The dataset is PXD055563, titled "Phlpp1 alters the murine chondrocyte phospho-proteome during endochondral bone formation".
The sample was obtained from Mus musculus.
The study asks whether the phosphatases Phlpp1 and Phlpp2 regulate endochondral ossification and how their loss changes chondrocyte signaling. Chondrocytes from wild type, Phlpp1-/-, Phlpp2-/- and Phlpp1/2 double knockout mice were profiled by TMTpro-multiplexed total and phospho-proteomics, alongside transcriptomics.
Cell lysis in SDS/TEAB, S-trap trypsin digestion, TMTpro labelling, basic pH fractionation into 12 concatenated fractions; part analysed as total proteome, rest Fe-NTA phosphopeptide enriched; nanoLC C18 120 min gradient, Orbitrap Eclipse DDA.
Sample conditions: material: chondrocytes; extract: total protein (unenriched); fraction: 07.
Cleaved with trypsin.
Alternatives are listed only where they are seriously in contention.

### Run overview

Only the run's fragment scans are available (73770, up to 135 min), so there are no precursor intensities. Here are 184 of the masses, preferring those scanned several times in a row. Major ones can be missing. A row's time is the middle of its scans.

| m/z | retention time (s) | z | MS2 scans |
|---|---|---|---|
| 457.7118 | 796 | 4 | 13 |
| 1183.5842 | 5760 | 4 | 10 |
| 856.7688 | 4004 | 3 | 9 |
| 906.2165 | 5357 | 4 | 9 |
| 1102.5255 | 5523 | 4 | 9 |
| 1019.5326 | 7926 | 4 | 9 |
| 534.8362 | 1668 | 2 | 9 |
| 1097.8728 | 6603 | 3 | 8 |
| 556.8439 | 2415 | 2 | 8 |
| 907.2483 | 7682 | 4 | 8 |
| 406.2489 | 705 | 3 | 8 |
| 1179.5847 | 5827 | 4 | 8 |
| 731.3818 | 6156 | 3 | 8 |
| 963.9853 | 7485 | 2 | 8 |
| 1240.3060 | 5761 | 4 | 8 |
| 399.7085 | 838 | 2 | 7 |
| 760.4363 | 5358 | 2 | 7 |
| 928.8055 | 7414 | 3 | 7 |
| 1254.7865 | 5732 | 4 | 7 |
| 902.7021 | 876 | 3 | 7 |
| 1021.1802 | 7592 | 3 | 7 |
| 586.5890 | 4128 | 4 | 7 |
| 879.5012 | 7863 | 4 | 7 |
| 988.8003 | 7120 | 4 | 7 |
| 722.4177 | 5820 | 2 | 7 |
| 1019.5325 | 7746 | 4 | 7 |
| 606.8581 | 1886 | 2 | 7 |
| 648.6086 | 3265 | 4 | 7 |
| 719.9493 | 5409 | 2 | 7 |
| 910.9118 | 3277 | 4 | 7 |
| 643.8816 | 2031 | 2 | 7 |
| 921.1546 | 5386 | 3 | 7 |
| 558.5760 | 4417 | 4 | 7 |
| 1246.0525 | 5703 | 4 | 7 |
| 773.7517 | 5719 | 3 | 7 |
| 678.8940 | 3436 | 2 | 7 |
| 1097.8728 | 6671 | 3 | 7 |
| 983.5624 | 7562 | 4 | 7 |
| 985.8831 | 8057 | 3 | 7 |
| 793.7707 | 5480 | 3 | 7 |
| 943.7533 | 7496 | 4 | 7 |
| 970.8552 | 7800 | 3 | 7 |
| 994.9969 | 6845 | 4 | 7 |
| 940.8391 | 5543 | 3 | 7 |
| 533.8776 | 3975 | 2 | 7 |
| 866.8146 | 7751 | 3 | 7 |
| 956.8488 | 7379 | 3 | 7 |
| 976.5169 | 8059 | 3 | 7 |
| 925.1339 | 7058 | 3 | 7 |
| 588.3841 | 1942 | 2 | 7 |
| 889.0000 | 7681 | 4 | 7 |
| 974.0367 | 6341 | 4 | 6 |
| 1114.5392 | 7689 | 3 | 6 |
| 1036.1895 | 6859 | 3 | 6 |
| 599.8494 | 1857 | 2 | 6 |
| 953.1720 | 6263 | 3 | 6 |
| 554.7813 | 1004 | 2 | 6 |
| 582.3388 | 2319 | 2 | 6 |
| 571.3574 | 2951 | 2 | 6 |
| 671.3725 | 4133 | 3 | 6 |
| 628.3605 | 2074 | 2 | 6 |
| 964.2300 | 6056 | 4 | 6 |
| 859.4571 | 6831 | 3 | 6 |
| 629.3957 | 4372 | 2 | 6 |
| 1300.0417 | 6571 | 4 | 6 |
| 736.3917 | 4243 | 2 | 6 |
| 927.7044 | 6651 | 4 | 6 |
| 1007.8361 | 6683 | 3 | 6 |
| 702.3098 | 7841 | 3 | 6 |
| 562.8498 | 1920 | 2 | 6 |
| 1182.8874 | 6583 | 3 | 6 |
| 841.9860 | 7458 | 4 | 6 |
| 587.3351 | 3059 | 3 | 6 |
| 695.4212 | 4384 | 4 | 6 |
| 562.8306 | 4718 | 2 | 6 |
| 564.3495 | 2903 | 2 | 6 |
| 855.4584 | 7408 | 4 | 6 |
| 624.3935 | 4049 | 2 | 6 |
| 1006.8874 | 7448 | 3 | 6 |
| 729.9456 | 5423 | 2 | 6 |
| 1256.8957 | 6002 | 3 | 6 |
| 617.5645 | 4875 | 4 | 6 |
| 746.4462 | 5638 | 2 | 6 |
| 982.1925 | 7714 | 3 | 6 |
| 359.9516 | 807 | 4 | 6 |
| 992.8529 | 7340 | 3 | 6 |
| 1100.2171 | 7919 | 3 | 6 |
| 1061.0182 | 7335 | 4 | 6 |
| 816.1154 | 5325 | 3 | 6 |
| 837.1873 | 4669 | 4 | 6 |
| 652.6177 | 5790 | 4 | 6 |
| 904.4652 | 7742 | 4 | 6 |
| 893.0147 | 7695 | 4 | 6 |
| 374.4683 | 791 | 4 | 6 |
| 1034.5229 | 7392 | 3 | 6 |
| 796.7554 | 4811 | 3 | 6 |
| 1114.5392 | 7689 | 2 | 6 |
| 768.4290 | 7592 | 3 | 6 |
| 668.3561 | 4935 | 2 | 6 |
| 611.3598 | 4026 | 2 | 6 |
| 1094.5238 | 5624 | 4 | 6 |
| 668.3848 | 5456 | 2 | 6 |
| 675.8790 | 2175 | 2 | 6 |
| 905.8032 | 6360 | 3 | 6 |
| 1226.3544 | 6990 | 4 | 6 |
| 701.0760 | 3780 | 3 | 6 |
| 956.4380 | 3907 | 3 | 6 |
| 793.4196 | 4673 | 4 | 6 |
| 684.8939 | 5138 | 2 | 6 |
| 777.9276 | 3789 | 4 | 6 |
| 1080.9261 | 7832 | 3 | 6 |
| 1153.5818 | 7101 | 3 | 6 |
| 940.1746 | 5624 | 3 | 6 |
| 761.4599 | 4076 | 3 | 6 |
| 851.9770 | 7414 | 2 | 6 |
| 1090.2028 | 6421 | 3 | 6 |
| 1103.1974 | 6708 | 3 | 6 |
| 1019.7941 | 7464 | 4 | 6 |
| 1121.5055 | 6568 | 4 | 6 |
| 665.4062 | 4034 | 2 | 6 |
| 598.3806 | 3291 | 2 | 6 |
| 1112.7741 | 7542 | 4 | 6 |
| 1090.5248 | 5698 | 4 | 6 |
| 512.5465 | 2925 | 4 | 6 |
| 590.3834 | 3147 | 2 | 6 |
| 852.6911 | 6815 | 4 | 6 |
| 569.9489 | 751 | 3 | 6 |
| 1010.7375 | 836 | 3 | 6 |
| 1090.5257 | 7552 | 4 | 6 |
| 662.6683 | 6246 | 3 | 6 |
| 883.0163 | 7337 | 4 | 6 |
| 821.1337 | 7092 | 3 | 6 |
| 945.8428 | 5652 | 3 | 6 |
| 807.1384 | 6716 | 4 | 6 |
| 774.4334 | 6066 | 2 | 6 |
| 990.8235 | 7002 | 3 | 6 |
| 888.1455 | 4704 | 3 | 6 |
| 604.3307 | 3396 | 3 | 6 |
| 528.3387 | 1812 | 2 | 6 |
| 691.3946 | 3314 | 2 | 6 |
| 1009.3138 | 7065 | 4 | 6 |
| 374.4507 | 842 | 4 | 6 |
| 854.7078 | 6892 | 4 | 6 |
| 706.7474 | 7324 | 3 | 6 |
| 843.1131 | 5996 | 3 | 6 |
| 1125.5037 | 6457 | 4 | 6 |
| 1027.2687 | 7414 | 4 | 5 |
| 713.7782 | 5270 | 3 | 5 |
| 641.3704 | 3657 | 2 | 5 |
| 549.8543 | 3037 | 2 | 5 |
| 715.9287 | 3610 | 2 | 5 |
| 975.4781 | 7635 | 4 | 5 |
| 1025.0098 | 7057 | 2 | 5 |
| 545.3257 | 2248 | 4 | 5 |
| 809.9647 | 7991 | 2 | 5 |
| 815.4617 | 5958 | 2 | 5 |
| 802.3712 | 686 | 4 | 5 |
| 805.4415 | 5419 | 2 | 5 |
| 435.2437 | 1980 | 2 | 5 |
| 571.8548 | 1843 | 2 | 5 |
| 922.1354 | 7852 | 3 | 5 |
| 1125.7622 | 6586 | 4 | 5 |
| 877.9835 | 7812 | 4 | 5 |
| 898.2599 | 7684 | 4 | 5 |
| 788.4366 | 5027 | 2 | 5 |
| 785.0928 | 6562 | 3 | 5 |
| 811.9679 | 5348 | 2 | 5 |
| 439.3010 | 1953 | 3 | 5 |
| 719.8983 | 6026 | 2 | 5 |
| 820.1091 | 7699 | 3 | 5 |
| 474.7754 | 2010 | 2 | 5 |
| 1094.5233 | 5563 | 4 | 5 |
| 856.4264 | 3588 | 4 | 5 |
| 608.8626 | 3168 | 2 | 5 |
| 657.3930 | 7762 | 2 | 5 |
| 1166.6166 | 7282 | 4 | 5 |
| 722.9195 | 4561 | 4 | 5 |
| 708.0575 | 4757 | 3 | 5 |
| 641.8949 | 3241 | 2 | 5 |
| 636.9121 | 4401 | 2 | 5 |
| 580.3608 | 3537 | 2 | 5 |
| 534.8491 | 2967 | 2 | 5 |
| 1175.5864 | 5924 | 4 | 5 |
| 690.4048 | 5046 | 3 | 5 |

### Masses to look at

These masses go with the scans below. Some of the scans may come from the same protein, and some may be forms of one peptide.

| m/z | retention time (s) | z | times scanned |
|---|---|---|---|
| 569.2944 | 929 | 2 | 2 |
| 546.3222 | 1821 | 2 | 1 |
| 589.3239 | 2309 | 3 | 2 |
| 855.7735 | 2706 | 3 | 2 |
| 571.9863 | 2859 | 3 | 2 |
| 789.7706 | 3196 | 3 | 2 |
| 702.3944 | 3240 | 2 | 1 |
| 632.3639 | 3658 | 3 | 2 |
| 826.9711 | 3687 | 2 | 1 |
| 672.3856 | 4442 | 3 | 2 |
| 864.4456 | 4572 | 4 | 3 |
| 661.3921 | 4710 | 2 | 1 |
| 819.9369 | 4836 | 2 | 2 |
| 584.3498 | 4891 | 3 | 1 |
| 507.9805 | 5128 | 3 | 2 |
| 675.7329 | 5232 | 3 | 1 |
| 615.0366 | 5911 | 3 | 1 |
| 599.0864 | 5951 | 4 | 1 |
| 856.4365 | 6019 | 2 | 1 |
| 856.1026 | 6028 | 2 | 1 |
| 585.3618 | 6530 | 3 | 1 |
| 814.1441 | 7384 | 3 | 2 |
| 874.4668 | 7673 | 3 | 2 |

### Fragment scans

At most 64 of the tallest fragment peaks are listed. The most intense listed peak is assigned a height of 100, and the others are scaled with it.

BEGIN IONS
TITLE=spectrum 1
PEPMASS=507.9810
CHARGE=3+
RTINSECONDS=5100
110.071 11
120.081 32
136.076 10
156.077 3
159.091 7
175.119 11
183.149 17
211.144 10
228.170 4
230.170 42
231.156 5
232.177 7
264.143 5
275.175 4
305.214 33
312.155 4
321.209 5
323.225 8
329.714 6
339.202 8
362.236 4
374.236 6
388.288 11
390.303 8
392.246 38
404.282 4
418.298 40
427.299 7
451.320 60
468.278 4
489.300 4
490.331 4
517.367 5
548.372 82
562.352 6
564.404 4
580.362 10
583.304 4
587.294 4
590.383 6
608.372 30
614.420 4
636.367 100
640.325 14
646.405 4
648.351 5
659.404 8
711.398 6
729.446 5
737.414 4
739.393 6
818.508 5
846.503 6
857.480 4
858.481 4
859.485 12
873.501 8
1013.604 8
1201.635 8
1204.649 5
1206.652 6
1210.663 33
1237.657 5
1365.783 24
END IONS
Best hit: [TMTpro]-SPFPLQPK[TMTpro] (confidence 99%)
Protein: Integrator complex subunit 14 (Ints14, Q8R3P6)
Matched peaks: 451.320 y1, 548.372 y2, 392.246 b1, 489.300 b2, 636.367 b3, 846.503 b5, 659.404 y3-NH3, 608.372 a3, 818.508 a5, 183.149 int(PL-CO), 211.144 int(PL), 339.202 int(PLQ), 120.081 F immonium, 305.214 whole tag

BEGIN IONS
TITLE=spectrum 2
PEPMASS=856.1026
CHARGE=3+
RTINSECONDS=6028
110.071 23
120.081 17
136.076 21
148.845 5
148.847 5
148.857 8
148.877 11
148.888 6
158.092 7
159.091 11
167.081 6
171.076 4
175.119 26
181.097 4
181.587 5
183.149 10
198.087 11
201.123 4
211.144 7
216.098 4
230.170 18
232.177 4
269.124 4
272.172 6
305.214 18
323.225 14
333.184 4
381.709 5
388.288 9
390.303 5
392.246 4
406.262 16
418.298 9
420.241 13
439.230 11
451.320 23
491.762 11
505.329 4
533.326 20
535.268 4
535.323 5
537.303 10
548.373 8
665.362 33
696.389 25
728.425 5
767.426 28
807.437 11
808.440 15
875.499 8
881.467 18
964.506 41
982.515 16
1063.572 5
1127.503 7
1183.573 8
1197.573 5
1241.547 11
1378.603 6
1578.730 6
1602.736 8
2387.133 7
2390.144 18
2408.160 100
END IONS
Best hit: [TMTpro]-TMQPLLTVHNALMEEDTYR (confidence 99%)
Protein: CMP-N-acetylneuraminate-beta-galactosamide-alpha-2,3-sialyltransferase 1 (St3gal1, P54751)
Matched peaks: 175.119 y1, 439.230 y3, 1127.503 y9, 1241.547 y10, 1378.603 y11, 1578.730 y13, 406.262 b1, 537.303 b2, 665.362 b3, 875.499 b5, 158.092 y1-NH3, 110.071 H immonium, 136.076 Y immonium, 305.214 whole tag

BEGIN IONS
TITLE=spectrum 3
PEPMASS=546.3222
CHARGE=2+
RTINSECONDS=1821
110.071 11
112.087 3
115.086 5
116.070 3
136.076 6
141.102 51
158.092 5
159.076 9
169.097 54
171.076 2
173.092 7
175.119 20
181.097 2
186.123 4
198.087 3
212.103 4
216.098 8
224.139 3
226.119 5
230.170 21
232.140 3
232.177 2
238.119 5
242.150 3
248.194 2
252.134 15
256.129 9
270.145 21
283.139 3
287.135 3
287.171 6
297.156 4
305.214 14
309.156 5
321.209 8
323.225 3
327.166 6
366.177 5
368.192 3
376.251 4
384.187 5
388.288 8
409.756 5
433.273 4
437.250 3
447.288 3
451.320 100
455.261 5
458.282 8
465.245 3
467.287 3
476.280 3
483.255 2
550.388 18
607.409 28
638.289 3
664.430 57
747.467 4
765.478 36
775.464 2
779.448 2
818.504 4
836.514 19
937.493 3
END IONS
Best hit: SAPATGGVK[TMTpro] (confidence 99%)
Protein: Histone H3.1 (H3c1, P68433) (or a close relative)
Matched peaks: 451.320 y1, 550.388 y2, 607.409 y3, 664.430 y4, 765.478 y5, 836.514 y6, 467.287 y7 2+, 159.076 b2, 256.129 b3, 327.166 b4, 747.467 y5-H2O, 818.504 y6-H2O, 409.756 y6-H2O 2+, 458.282 y7-H2O 2+, 238.119 b3-H2O, 309.156 b4-H2O, 141.102 int(AP-CO), 169.097 int(AP), 173.092 int(AT), 198.087 int(TGG-H2O), 216.098 int(TGG), 252.134 int(PAT-H2O), 270.145 int(PAT), 287.135 int(ATGG), 384.187 int(PATGG), 483.255 int(PATGGV), 305.214 whole tag

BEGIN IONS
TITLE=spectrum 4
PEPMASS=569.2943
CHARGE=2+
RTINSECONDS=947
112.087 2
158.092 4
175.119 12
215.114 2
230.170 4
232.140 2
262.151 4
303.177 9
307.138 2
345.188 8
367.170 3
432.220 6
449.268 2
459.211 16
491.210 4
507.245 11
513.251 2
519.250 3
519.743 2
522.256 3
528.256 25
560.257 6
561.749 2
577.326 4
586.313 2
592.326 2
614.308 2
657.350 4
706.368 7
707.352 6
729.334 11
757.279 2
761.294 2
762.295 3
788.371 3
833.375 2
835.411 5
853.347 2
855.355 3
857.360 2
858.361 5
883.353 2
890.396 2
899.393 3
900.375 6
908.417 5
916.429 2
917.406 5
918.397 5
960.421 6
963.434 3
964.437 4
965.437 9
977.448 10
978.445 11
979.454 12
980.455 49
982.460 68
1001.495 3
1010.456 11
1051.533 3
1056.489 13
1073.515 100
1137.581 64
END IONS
Best hit: [TMTpro]-GSQEEAGR (confidence 90%)
Protein: PAXIP1-associated glutamate-rich protein 1A (Pagr1a, Q99L02)
Matched peaks: 175.119 y1, 232.140 y2, 303.177 y3, 432.220 y4, 449.268 b2, 577.326 b3, 706.368 b4, 835.411 b5, 158.092 y1-NH3, 215.114 y2-NH3, 1137.581 parent, 112.087 R-NH3 immonium

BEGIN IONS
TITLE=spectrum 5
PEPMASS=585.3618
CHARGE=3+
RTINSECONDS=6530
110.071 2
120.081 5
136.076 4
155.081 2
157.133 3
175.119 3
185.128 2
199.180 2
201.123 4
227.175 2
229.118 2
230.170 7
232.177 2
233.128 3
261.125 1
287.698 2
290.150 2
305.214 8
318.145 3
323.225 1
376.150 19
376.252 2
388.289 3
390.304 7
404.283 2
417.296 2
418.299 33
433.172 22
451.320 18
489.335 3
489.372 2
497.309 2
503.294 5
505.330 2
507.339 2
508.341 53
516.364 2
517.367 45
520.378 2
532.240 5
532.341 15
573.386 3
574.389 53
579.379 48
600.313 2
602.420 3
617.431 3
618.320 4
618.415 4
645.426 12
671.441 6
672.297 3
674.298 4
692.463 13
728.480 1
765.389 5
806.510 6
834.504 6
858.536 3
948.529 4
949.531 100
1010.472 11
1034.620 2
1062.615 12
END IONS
Best hit: [TMTpro]-LVGPYDILAGK[TMTpro] (confidence 99%)
Protein: Histone PARylation factor 1 (Hpf1, Q8CFE2)
Matched peaks: 451.320 y1, 508.341 y2, 579.379 y3, 692.463 y4, 418.299 b1, 517.367 b2, 574.389 b3, 671.441 b4, 834.504 b5, 949.531 b6, 1062.615 b7, 390.304 a1, 489.372 a2, 806.510 a5, 1034.620 a7, 155.081 int(GP), 157.133 int(LA-CO), 185.128 int(LA), 199.180 int(IL-CO), 201.123 int(DI-CO), 227.175 int(IL), 229.118 int(DI), 233.128 int(PY-CO), 261.125 int(PY), 318.145 int(GPY), 376.150 int(PYD), 433.172 int(GPYD), 136.076 Y immonium, 305.214 whole tag
Probable co-eluting peptide: [TMTpro]-LNLVGGMFDTVQR (3+, m/z 585.32): 175.119 y1, 503.294 y4, 532.341 b2, 618.320 y5, 645.426 b3, 765.389 y6, 858.536 b6, 1010.472 y9

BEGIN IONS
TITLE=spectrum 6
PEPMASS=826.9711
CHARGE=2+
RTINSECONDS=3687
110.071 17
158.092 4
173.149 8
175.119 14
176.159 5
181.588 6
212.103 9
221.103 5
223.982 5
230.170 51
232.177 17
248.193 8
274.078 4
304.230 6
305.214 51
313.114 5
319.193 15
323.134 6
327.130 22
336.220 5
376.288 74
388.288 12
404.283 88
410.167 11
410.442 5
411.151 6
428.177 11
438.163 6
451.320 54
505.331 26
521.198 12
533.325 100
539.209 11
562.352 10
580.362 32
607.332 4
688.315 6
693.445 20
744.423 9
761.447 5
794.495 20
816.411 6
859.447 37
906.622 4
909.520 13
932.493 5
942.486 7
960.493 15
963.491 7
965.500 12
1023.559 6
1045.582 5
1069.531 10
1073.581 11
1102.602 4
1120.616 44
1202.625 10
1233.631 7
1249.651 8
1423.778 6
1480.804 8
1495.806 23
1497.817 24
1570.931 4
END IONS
Best hit: [TMTpro]-VEPNDTLEK[TMTpro] (confidence 99%)
Protein: Ceramide synthase 5 (Cers5, Q9D6K9)
Matched peaks: 451.320 y1, 580.362 y2, 693.445 y3, 794.495 y4, 909.520 y5, 1023.559 y6, 1120.616 y7, 1249.651 y8, 404.283 b1, 533.325 b2, 744.423 b4, 859.447 b5, 960.493 b6, 1073.581 b7, 1202.625 b8, 562.352 y2-H2O, 1102.602 y7-H2O, 942.486 b6-H2O, 376.288 a1, 505.331 a2, 1045.582 a7, 212.103 int(PN), 327.130 int(PND), 428.177 int(PNDT), 305.214 whole tag

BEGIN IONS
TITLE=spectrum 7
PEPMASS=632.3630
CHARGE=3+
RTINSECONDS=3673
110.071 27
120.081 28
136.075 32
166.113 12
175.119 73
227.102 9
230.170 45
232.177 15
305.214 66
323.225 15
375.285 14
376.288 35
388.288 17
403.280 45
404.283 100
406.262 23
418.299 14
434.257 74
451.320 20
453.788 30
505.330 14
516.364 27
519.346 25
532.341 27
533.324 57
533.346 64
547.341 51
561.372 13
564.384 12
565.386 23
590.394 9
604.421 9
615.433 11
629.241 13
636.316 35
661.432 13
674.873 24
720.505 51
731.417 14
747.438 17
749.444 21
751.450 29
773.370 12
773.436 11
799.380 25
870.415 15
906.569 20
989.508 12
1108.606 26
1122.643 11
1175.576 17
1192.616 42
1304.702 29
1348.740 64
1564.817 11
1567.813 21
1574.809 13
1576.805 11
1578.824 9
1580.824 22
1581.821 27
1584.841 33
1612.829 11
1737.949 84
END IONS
Best hit: [TMTpro]-ELPETDADLK[TMTpro]R (confidence 99%)
Protein: Histone PARylation factor 1 (Hpf1, Q8CFE2)
Matched peaks: 175.119 y1, 720.505 y3, 906.569 y5, 453.788 y5 2+, 1122.643 y7, 1348.740 y9, 674.873 y9 2+, 731.417 y10 2+, 434.257 b1, 547.341 b2, 773.436 b4, 989.508 b6, 1175.576 b8, 590.394 y2-NH3, 406.262 a1, 519.346 a2, 629.241 int(PETDAD), 305.214 whole tag

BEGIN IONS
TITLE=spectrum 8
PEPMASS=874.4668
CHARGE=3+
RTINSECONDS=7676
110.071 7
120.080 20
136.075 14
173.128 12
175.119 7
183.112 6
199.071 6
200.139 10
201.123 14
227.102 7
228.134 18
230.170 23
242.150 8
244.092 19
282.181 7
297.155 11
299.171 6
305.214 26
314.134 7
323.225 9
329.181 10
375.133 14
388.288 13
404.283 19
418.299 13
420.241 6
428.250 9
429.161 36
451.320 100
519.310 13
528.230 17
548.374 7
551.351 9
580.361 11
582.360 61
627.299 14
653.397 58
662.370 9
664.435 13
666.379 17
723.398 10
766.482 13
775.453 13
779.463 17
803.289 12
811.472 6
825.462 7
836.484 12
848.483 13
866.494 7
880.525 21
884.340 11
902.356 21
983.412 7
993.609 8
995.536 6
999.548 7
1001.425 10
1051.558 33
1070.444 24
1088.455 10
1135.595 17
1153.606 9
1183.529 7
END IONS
Best hit: QDMPSEDVVSLQVSLINLAMK[TMTpro] (confidence 99%)
Protein: Vacuolar protein sorting-associated protein 35 (Vps35, Q9EQH3)
Matched peaks: 451.320 y1, 582.360 y2, 653.397 y3, 766.482 y4, 880.525 y5, 993.609 y6, 244.092 b2, 375.133 b3, 803.289 b7, 902.356 b8, 1001.425 b9, 1088.455 b10, 884.340 b8-H2O, 983.412 b9-H2O, 1070.444 b10-H2O, 1183.529 b11-H2O, 173.128 int(SL-CO), 183.112 int(SL-H2O), 200.139 int(QV-CO), 201.123 int(SL), 228.134 int(QV), 242.150 int(LQ), 299.171 int(NLA), 314.134 int(PSE), 329.181 int(SLQ), 428.250 int(VSLQ), 429.161 int(PSED), 528.230 int(PSEDV), 627.299 int(PSEDVV), 305.214 whole tag

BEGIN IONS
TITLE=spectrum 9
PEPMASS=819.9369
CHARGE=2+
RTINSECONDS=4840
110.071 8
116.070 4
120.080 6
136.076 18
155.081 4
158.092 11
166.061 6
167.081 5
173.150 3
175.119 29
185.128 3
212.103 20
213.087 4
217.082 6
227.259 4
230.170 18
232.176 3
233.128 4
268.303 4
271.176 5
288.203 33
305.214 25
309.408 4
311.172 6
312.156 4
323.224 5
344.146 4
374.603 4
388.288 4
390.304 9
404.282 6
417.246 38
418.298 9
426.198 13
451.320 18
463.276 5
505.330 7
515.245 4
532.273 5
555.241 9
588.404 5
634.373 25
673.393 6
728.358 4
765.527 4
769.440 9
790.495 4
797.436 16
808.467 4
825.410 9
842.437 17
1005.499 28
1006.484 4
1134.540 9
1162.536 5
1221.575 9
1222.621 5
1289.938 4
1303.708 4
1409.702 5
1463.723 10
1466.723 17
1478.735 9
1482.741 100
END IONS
Best hit: [TMTpro]-LSEYPNVDELR (confidence 99%)
Protein: Rho guanine nucleotide exchange factor 12 (Arhgef12, Q8R4H2)
Matched peaks: 175.119 y1, 288.203 y2, 417.246 y3, 532.273 y4, 842.437 y7, 1005.499 y8, 1134.540 y9, 1221.575 y10, 418.298 b1, 505.330 b2, 634.373 b3, 797.436 b4, 1222.621 b8, 158.092 y1-NH3, 271.176 y2-NH3, 515.245 y4-NH3, 728.358 y6-NH3, 825.410 y7-NH3, 390.304 a1, 769.440 a4, 212.103 int(PN), 217.082 int(SE), 311.172 int(PNV), 344.146 int(VDE), 426.198 int(PNVD), 555.241 int(PNVDE), 136.076 Y immonium, 305.214 whole tag

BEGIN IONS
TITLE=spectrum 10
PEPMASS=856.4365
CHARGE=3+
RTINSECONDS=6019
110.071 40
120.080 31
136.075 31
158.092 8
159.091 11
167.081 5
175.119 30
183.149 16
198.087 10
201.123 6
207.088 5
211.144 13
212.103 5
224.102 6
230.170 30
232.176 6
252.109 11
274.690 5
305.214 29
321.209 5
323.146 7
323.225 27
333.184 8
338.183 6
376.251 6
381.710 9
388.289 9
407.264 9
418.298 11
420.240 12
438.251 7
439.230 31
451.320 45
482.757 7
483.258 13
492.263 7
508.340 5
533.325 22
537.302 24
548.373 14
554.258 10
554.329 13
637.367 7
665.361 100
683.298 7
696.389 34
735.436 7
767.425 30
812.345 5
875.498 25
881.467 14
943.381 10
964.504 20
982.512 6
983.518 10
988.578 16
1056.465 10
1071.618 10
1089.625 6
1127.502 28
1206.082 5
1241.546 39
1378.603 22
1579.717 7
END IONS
Best hit: [TMTpro]-TMQPLLTVHNALMEEDTYR as its M+1 isotope (confidence 99%)
Protein: CMP-N-acetylneuraminate-beta-galactosamide-alpha-2,3-sialyltransferase 1 (St3gal1, P54751)
Matched peaks: 175.119 y1, 338.183 y2, 439.230 y3, 554.258 y4, 683.298 y5, 812.345 y6, 943.381 y7, 1056.465 y8, 1127.502 y9, 1241.546 y10, 1378.603 y11, 537.302 b2, 665.361 b3, 875.498 b5, 988.578 b6, 1089.625 b7, 158.092 y1-NH3, 1071.618 b7-H2O, 637.367 a3, 183.149 int(PL-CO), 201.123 int(TV), 211.144 int(PL), 252.109 int(HN), 323.146 int(HNA), 110.071 H immonium, 136.075 Y immonium, 305.214 whole tag

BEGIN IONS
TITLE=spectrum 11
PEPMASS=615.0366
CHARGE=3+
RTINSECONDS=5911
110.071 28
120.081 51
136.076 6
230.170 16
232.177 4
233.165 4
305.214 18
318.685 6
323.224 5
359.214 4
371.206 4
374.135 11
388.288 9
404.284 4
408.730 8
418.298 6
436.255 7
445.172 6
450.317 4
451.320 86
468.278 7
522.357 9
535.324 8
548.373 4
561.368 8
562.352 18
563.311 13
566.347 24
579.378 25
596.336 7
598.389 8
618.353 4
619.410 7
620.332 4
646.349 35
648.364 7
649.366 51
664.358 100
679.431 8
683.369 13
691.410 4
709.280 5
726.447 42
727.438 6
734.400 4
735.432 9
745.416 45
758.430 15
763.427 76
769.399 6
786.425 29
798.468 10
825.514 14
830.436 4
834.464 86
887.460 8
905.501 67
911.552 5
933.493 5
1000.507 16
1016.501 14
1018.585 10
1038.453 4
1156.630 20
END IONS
Best hit: [TMTpro]-SGNTVAALVFQK[TMTpro] (confidence 99%)
Protein: EEF1A lysine methyltransferase 2 (Eef1akmt2, Q9D853)
Matched peaks: 451.320 y1, 579.378 y2, 726.447 y3, 825.514 y4, 563.311 b3, 664.358 b4, 763.427 b5, 834.464 b6, 905.501 b7, 1018.585 b8, 561.368 y2-H2O, 562.352 y2-NH3, 646.349 b4-H2O, 745.416 b5-H2O, 735.432 a5, 120.081 F immonium, 305.214 whole tag
Probable co-eluting peptide: [TMTpro]-MVNHFIAEFK[TMTpro] (3+, m/z 615.35): 535.324 b2, 598.389 y2, 649.366 b3, 786.425 b4, 798.468 y4, 911.552 y5, 933.493 b5

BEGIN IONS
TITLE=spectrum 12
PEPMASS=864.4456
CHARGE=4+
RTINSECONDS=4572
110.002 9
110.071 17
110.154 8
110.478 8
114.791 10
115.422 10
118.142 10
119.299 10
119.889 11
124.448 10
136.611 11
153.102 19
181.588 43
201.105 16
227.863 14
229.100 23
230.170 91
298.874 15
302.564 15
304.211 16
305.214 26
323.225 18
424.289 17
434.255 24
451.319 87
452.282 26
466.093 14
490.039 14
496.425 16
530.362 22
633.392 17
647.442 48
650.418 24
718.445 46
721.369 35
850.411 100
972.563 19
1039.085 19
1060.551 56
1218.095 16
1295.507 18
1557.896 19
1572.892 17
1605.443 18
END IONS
Best hit: [TMTpro]-EASEEPLPMETEEEDPK[TMTpro]EEPVK[TMTpro] (confidence 90%)
Protein: Transcription elongation regulator 1 (Tcerg1, Q8CGF7)
Matched peaks: 451.319 y1, 647.442 y3, 434.255 b1, 721.369 b4, 850.411 b5, 1060.551 b7, 305.214 whole tag

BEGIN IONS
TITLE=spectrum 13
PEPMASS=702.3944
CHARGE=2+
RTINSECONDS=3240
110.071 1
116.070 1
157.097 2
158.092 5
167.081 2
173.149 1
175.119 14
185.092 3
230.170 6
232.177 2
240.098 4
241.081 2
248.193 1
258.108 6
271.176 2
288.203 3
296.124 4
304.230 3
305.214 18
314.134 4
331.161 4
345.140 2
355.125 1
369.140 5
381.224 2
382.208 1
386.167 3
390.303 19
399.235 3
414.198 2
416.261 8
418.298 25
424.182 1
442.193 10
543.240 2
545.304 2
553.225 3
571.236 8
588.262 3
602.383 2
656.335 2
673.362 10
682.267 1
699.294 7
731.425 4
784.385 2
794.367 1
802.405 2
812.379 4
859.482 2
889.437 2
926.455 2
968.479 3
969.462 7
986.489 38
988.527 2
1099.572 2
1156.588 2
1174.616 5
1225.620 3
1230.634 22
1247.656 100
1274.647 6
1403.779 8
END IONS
Best hit: [TMTpro]-IPSEQEQLR (confidence 99%)
Protein: Regulator of nonsense transcripts 1 (Upf1, Q9EPU0)
Matched peaks: 175.119 y1, 288.203 y2, 416.261 y3, 545.304 y4, 673.362 y5, 802.405 y6, 889.437 y7, 986.489 y8, 418.298 b1, 602.383 b3, 731.425 b4, 859.482 b5, 988.527 b6, 158.092 y1-NH3, 271.176 y2-NH3, 399.235 y3-NH3, 656.335 y5-NH3, 968.479 y8-H2O, 969.462 y8-NH3, 390.303 a1, 1403.779 parent, 296.124 int(PSE-H2O), 314.134 int(PSE), 345.140 int(SEQ), 386.167 int(QEQ), 442.193 int(PSEQ), 571.236 int(PSEQE), 699.294 int(PSEQEQ), 305.214 whole tag

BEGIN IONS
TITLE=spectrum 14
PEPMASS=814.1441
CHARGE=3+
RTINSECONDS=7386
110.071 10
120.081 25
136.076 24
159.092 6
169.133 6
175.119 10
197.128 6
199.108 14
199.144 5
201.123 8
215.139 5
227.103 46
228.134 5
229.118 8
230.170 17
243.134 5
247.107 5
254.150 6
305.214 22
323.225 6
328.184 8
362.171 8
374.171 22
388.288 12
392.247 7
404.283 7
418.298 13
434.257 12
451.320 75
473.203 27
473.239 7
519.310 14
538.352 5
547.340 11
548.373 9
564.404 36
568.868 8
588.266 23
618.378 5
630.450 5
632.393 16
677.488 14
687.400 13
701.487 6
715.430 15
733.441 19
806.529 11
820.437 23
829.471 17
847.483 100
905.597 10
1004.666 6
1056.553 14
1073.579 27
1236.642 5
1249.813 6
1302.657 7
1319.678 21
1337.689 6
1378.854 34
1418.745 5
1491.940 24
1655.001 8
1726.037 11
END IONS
Best hit: [TMTpro]-VDLTNPEYTVVVEIIK[TMTpro] (confidence 99%)
Protein: THUMP domain-containing protein 1 (Thumpd1, Q99J36)
Matched peaks: 451.320 y1, 564.404 y2, 677.488 y3, 806.529 y4, 905.597 y5, 1004.666 y6, 404.283 b1, 519.310 b2, 632.393 b3, 733.441 b4, 847.483 b5, 1073.579 b7, 1236.642 b8, 1337.689 b9, 715.430 b4-H2O, 829.471 b5-H2O, 1056.553 b7-NH3, 1319.678 b9-H2O, 1418.745 b10-H2O, 197.128 int(LT-H2O), 199.108 int(PE-CO), 199.144 int(VV), 201.123 int(TV), 215.139 int(LT), 227.103 int(PE), 229.118 int(DL), 243.134 int(EI), 328.184 int(VVE), 136.076 Y immonium, 305.214 whole tag

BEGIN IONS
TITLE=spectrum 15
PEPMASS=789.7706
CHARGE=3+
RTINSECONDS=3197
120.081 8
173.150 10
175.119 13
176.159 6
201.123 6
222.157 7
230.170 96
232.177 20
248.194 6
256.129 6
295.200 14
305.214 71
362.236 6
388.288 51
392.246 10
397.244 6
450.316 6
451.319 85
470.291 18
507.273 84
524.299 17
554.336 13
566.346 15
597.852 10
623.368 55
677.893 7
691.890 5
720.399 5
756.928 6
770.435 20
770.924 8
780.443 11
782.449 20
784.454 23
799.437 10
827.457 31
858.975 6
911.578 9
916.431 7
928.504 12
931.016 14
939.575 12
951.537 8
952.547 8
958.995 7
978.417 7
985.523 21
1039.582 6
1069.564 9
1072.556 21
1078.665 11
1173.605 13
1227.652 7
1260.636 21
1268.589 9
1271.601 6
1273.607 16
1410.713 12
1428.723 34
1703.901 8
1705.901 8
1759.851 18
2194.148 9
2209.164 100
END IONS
Best hit: [TMTpro]-SDK[TMTpro]PASTSGTGFGDK[TMTpro] (confidence 99%)
Protein: Nuclear pore complex protein Nup153 (Nup153, E9Q3G8)
Matched peaks: 451.319 y1, 566.346 y2, 623.368 y3, 770.435 y4, 827.457 y5, 928.504 y6, 985.523 y7, 1072.556 y8, 1173.605 y9, 1260.636 y10, 1428.723 y12, 931.016 y13 2+, 392.246 b1, 507.273 b2, 939.575 b3, 470.291 b3 2+, 554.336 b5 2+, 597.852 b6 2+, 691.890 b8 2+, 720.399 b9 2+, 770.924 b10 2+, 799.437 b11 2+, 958.995 b14 2+, 1410.713 y12-H2O, 911.578 a3, 256.129 int(PAS), 120.081 F immonium, 305.214 whole tag

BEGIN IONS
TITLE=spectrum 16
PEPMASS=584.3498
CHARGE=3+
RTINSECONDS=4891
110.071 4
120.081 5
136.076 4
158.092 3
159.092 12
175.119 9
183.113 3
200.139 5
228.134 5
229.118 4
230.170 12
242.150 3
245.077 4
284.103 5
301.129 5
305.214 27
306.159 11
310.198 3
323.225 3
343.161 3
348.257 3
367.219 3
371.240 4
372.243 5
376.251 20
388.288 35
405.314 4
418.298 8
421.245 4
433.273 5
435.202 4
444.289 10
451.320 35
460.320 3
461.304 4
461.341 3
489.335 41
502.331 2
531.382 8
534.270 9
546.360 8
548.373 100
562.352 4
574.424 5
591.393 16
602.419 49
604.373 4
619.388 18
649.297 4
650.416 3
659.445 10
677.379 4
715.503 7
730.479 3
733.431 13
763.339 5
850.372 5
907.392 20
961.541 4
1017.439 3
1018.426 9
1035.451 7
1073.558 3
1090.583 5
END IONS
Best hit: K[TMTpro]WNLDELPK[TMTpro] (confidence 75%)
Protein: Probable ATP-dependent RNA helicase DDX5 (Ddx5, Q61656), if the peptide is right
Matched peaks: 451.320 y1, 548.373 y2, 619.388 b2, 310.198 b2 2+, 733.431 b3, 367.219 b3 2+, 961.541 b5, 1090.583 b6, 1073.558 b6-NH3, 405.314 a1, 591.393 a2, 343.161 int(NLD), 159.092 W immonium, 305.214 whole tag

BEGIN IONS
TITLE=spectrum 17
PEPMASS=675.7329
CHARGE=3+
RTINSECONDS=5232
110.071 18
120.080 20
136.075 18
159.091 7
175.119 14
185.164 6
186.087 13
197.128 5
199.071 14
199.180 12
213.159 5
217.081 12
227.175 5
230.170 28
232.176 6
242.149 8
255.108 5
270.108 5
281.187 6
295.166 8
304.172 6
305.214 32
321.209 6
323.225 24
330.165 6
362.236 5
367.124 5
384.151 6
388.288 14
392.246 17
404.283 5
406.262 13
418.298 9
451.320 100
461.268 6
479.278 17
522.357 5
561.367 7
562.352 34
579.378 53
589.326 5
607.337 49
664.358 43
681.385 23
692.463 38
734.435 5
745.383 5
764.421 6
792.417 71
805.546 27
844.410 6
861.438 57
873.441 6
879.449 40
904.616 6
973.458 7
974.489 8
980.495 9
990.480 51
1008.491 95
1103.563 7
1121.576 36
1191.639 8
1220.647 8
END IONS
Best hit: [TMTpro]-SSQGQSELVLLQK[TMTpro] (confidence 99%)
Protein: eIF5-mimic protein 1 (Bzw2, Q91VK1)
Matched peaks: 451.320 y1, 579.378 y2, 692.463 y3, 805.546 y4, 904.616 y5, 392.246 b1, 479.278 b2, 607.337 b3, 664.358 b4, 792.417 b5, 879.449 b6, 1008.491 b7, 1121.576 b8, 1220.647 b9, 561.367 y2-H2O, 562.352 y2-NH3, 461.268 b2-H2O, 589.326 b3-H2O, 861.438 b6-H2O, 990.480 b7-H2O, 1103.563 b8-H2O, 764.421 a5, 980.495 a7, 185.164 int(LV-CO), 186.087 int(QG), 199.071 int(SE-H2O), 199.180 int(LL-CO), 213.159 int(LV), 217.081 int(SE), 227.175 int(LL), 242.149 int(LQ), 330.165 int(SEL), 305.214 whole tag

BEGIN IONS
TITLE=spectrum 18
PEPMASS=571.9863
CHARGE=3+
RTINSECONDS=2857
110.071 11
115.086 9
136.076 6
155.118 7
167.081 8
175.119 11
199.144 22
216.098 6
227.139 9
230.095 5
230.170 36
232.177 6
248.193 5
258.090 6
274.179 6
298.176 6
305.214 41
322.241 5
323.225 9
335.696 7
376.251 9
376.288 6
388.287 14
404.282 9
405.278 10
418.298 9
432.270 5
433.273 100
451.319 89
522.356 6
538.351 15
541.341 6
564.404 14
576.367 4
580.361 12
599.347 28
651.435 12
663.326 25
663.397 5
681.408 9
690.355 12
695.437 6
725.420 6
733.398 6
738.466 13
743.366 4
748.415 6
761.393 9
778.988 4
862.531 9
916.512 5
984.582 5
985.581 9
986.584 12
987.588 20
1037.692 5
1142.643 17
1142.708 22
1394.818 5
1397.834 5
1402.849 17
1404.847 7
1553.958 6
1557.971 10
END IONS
Best hit: [TMTpro]-QPC[Carbamidomethyl]ASQSSLK[TMTpro] (confidence 99%)
Protein: Regulator of nonsense transcripts 1 (Upf1, Q9EPU0)
Matched peaks: 451.319 y1, 564.404 y2, 651.435 y3, 738.466 y4, 433.273 b1, 690.355 b3, 761.393 b4, 405.278 a1, 733.398 a4, 305.214 whole tag

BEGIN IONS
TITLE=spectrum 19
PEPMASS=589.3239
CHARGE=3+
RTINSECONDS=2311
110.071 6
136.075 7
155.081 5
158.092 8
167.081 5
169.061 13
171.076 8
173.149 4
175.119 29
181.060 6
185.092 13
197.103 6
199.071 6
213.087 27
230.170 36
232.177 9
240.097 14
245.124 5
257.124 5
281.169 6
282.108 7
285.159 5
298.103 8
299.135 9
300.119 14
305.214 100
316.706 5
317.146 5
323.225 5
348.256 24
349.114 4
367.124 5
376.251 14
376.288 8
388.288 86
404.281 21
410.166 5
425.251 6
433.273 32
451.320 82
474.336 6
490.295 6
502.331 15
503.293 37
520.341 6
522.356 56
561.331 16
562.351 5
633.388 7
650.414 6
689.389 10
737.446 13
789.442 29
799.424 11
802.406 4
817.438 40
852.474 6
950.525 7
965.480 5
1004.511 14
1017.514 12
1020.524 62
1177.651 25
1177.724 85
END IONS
Best hit: no peptide assigned

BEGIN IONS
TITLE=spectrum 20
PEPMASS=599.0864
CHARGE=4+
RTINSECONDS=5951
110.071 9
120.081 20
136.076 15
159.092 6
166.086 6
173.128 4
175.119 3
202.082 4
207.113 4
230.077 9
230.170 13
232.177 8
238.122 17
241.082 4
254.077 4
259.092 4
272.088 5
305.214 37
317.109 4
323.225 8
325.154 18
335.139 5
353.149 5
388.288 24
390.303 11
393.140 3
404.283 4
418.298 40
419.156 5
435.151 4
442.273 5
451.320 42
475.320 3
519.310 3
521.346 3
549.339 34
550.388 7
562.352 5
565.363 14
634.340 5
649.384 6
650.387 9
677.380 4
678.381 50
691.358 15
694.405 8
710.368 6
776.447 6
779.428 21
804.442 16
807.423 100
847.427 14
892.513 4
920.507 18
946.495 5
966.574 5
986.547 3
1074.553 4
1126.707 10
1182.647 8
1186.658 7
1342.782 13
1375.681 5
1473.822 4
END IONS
Best hit: [TMTpro]-LMEEIMSEK[TMTpro]ENK[TMTpro] (confidence 99%)
Protein: Probable ATP-dependent RNA helicase DDX5 (Ddx5, Q61656)
Matched peaks: 451.320 y1, 565.363 y2, 694.405 y3, 1126.707 y4, 1342.782 y6, 1473.822 y7, 418.298 b1, 549.339 b2, 678.381 b3, 807.423 b4, 920.507 b5, 677.380 y3-NH3, 390.303 a1, 521.346 a2, 650.387 a3, 779.428 a4, 892.513 a5, 241.082 int(EE-H2O), 259.092 int(EE), 562.352 int(EK[TMTpro]), 649.384 int(SEK[TMTpro]), 305.214 whole tag

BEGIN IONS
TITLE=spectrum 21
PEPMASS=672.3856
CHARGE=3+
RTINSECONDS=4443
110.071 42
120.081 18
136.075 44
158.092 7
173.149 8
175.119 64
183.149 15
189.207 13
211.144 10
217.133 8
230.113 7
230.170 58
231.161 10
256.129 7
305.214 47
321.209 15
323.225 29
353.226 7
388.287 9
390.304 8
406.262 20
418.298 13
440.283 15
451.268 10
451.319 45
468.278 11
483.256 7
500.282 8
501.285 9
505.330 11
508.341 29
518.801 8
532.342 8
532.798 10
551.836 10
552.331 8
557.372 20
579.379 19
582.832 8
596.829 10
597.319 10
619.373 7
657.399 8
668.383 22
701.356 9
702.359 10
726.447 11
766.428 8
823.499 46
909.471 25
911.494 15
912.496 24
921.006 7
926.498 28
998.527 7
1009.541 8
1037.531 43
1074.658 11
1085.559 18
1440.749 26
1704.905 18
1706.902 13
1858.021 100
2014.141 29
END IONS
Best hit: [TMTpro]-RIPSAVSSPLNSPLDR as its M+2 isotope (confidence 90%)
Protein: Nuclear pore complex protein Nup153 (Nup153, E9Q3G8)
Matched peaks: 175.119 y1, 500.282 y4, 701.356 y6, 911.494 y8, 998.527 y9, 1085.559 y10, 231.161 b1 2+, 551.836 b8 2+, 158.092 y1-NH3, 483.256 y4-NH3, 557.372 b2-NH3, 406.262 b5-H2O 2+, 305.214 whole tag, 501.285 y4 M+1, 702.359 y6 M+1, 912.496 y8 M+1

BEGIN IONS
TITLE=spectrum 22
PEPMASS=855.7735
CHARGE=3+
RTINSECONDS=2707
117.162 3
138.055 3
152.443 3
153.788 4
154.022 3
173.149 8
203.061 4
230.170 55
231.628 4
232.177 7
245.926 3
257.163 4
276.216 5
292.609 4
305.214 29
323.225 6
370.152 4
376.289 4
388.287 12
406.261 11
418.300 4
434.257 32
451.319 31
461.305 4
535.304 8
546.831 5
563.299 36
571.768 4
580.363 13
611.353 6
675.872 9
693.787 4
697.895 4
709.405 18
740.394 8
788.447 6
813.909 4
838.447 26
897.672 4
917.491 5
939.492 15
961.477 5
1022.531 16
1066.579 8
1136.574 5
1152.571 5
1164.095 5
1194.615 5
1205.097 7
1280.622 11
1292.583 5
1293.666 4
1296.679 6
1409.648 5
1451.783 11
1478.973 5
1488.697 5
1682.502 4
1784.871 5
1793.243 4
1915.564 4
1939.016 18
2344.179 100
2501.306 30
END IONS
Best hit: [TMTpro]-EEPK[TMTpro]EEEM[Oxidation]TEEEK[TMTpro] (confidence 99%)
Protein: Transcription elongation regulator 1 (Tcerg1, Q8CGF7)
Matched peaks: 451.319 y1, 580.363 y2, 709.405 y3, 838.447 y4, 939.492 y5, 434.257 b1, 563.299 b2, 546.831 b4 2+, 611.353 b5 2+, 675.872 b6 2+, 740.394 b7 2+, 813.909 b8 2+, 1022.531 y6-CH4SO, 1280.622 y8-CH4SO, 1939.016 y11-CH4SO, 406.261 a1, 535.304 a2, 788.447 int(EPK[TMTpro]E), 917.491 int(PK[TMTpro]EEE), 305.214 whole tag

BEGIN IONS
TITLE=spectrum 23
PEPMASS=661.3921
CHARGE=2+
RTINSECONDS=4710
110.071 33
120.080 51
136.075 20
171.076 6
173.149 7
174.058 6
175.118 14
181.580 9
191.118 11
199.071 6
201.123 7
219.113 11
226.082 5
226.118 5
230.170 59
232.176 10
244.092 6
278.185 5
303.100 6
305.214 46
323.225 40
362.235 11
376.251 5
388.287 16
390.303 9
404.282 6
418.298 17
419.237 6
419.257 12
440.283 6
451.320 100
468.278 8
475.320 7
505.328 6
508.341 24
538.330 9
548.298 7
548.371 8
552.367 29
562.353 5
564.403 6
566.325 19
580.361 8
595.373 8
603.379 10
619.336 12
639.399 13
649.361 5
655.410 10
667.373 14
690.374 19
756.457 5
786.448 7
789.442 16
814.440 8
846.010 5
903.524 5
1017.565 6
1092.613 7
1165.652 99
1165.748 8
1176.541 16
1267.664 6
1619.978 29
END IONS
Best hit: [TMTpro]-GGFTFGK[TMTpro] (confidence 99%)
Protein: Nuclear pore complex protein Nup153 (Nup153, E9Q3G8)
Matched peaks: 451.320 y1, 508.341 y2, 655.410 y3, 756.457 y4, 903.524 y5, 362.235 b1, 419.257 b2, 566.325 b3, 667.373 b4, 814.440 b5, 649.361 b4-H2O, 538.330 a3, 786.448 a5, 120.080 F immonium, 305.214 whole tag

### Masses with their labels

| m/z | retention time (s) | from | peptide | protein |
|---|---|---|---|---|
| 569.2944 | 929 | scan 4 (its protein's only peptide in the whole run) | [TMTpro]-GSQEEAGR | Pagr1a (rests on one peptide) |
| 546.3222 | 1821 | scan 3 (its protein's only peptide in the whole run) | SAPATGGVK[TMTpro] | H3c1 (or a close relative) (rests on one peptide) |
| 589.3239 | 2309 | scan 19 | unknown | - |
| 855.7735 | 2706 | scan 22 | [TMTpro]-EEPK[TMTpro]EEEM[Oxidation]TEEEK[TMTpro] | Tcerg1 |
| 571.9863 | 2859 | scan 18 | [TMTpro]-QPC[Carbamidomethyl]ASQSSLK[TMTpro] | Upf1 |
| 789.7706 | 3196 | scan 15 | [TMTpro]-SDK[TMTpro]PASTSGTGFGDK[TMTpro] | Nup153 |
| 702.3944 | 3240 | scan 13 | [TMTpro]-IPSEQEQLR | Upf1 |
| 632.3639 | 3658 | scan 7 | [TMTpro]-ELPETDADLK[TMTpro]R | Hpf1 |
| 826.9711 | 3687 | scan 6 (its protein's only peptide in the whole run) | [TMTpro]-VEPNDTLEK[TMTpro] | Cers5 (rests on one peptide) |
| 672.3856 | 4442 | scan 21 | [TMTpro]-RIPSAVSSPLNSPLDR as its M+2 isotope | Nup153 |
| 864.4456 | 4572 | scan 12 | [TMTpro]-EASEEPLPMETEEEDPK[TMTpro]EEPVK[TMTpro] | Tcerg1 |
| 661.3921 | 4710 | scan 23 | [TMTpro]-GGFTFGK[TMTpro] | Nup153 |
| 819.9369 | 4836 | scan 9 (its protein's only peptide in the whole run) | [TMTpro]-LSEYPNVDELR | Arhgef12 (rests on one peptide) |
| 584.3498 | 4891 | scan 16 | K[TMTpro]WNLDELPK[TMTpro] (uncertain) | Ddx5, if the peptide is right |
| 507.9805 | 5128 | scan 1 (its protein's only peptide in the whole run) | [TMTpro]-SPFPLQPK[TMTpro] | Ints14 (rests on one peptide) |
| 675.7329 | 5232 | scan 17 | [TMTpro]-SSQGQSELVLLQK[TMTpro] | Bzw2 |
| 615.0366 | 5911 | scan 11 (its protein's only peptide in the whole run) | [TMTpro]-SGNTVAALVFQK[TMTpro] | Eef1akmt2 (rests on one peptide) |
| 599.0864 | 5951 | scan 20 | [TMTpro]-LMEEIMSEK[TMTpro]ENK[TMTpro] | Ddx5 |
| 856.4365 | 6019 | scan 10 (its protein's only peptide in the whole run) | [TMTpro]-TMQPLLTVHNALMEEDTYR as its M+1 isotope | St3gal1 (rests on one peptide) |
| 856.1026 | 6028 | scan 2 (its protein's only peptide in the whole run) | [TMTpro]-TMQPLLTVHNALMEEDTYR | St3gal1 (rests on one peptide) |
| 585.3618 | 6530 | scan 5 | [TMTpro]-LVGPYDILAGK[TMTpro] | Hpf1 |
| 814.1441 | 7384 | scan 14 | [TMTpro]-VDLTNPEYTVVVEIIK[TMTpro] | Thumpd1 |
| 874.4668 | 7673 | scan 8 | QDMPSEDVVSLQVSLINLAMK[TMTpro] | Vps35 |

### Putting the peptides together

- Scans 5 and 7: 2 peptides of Histone PARylation factor 1 (Hpf1, Q8CFE2). These scans cover residues 80-90 and 240-250 of its 346 residues.
- Scans 12 and 22: 2 peptides of Transcription elongation regulator 1 (Tcerg1, Q8CGF7). These scans cover residues 481-502 and 506-518 of its 1100 residues.
- Scans 13 and 18: 2 peptides of Regulator of nonsense transcripts 1 (Upf1, Q9EPU0). These scans cover residues 206-215 and 240-248 of its 1124 residues.
- Scans 15, 21 and 23: 3 peptides of Nuclear pore complex protein Nup153 (Nup153, E9Q3G8). These scans cover residues 328-343, 699-713 and 1069-1075 of its 1462 residues.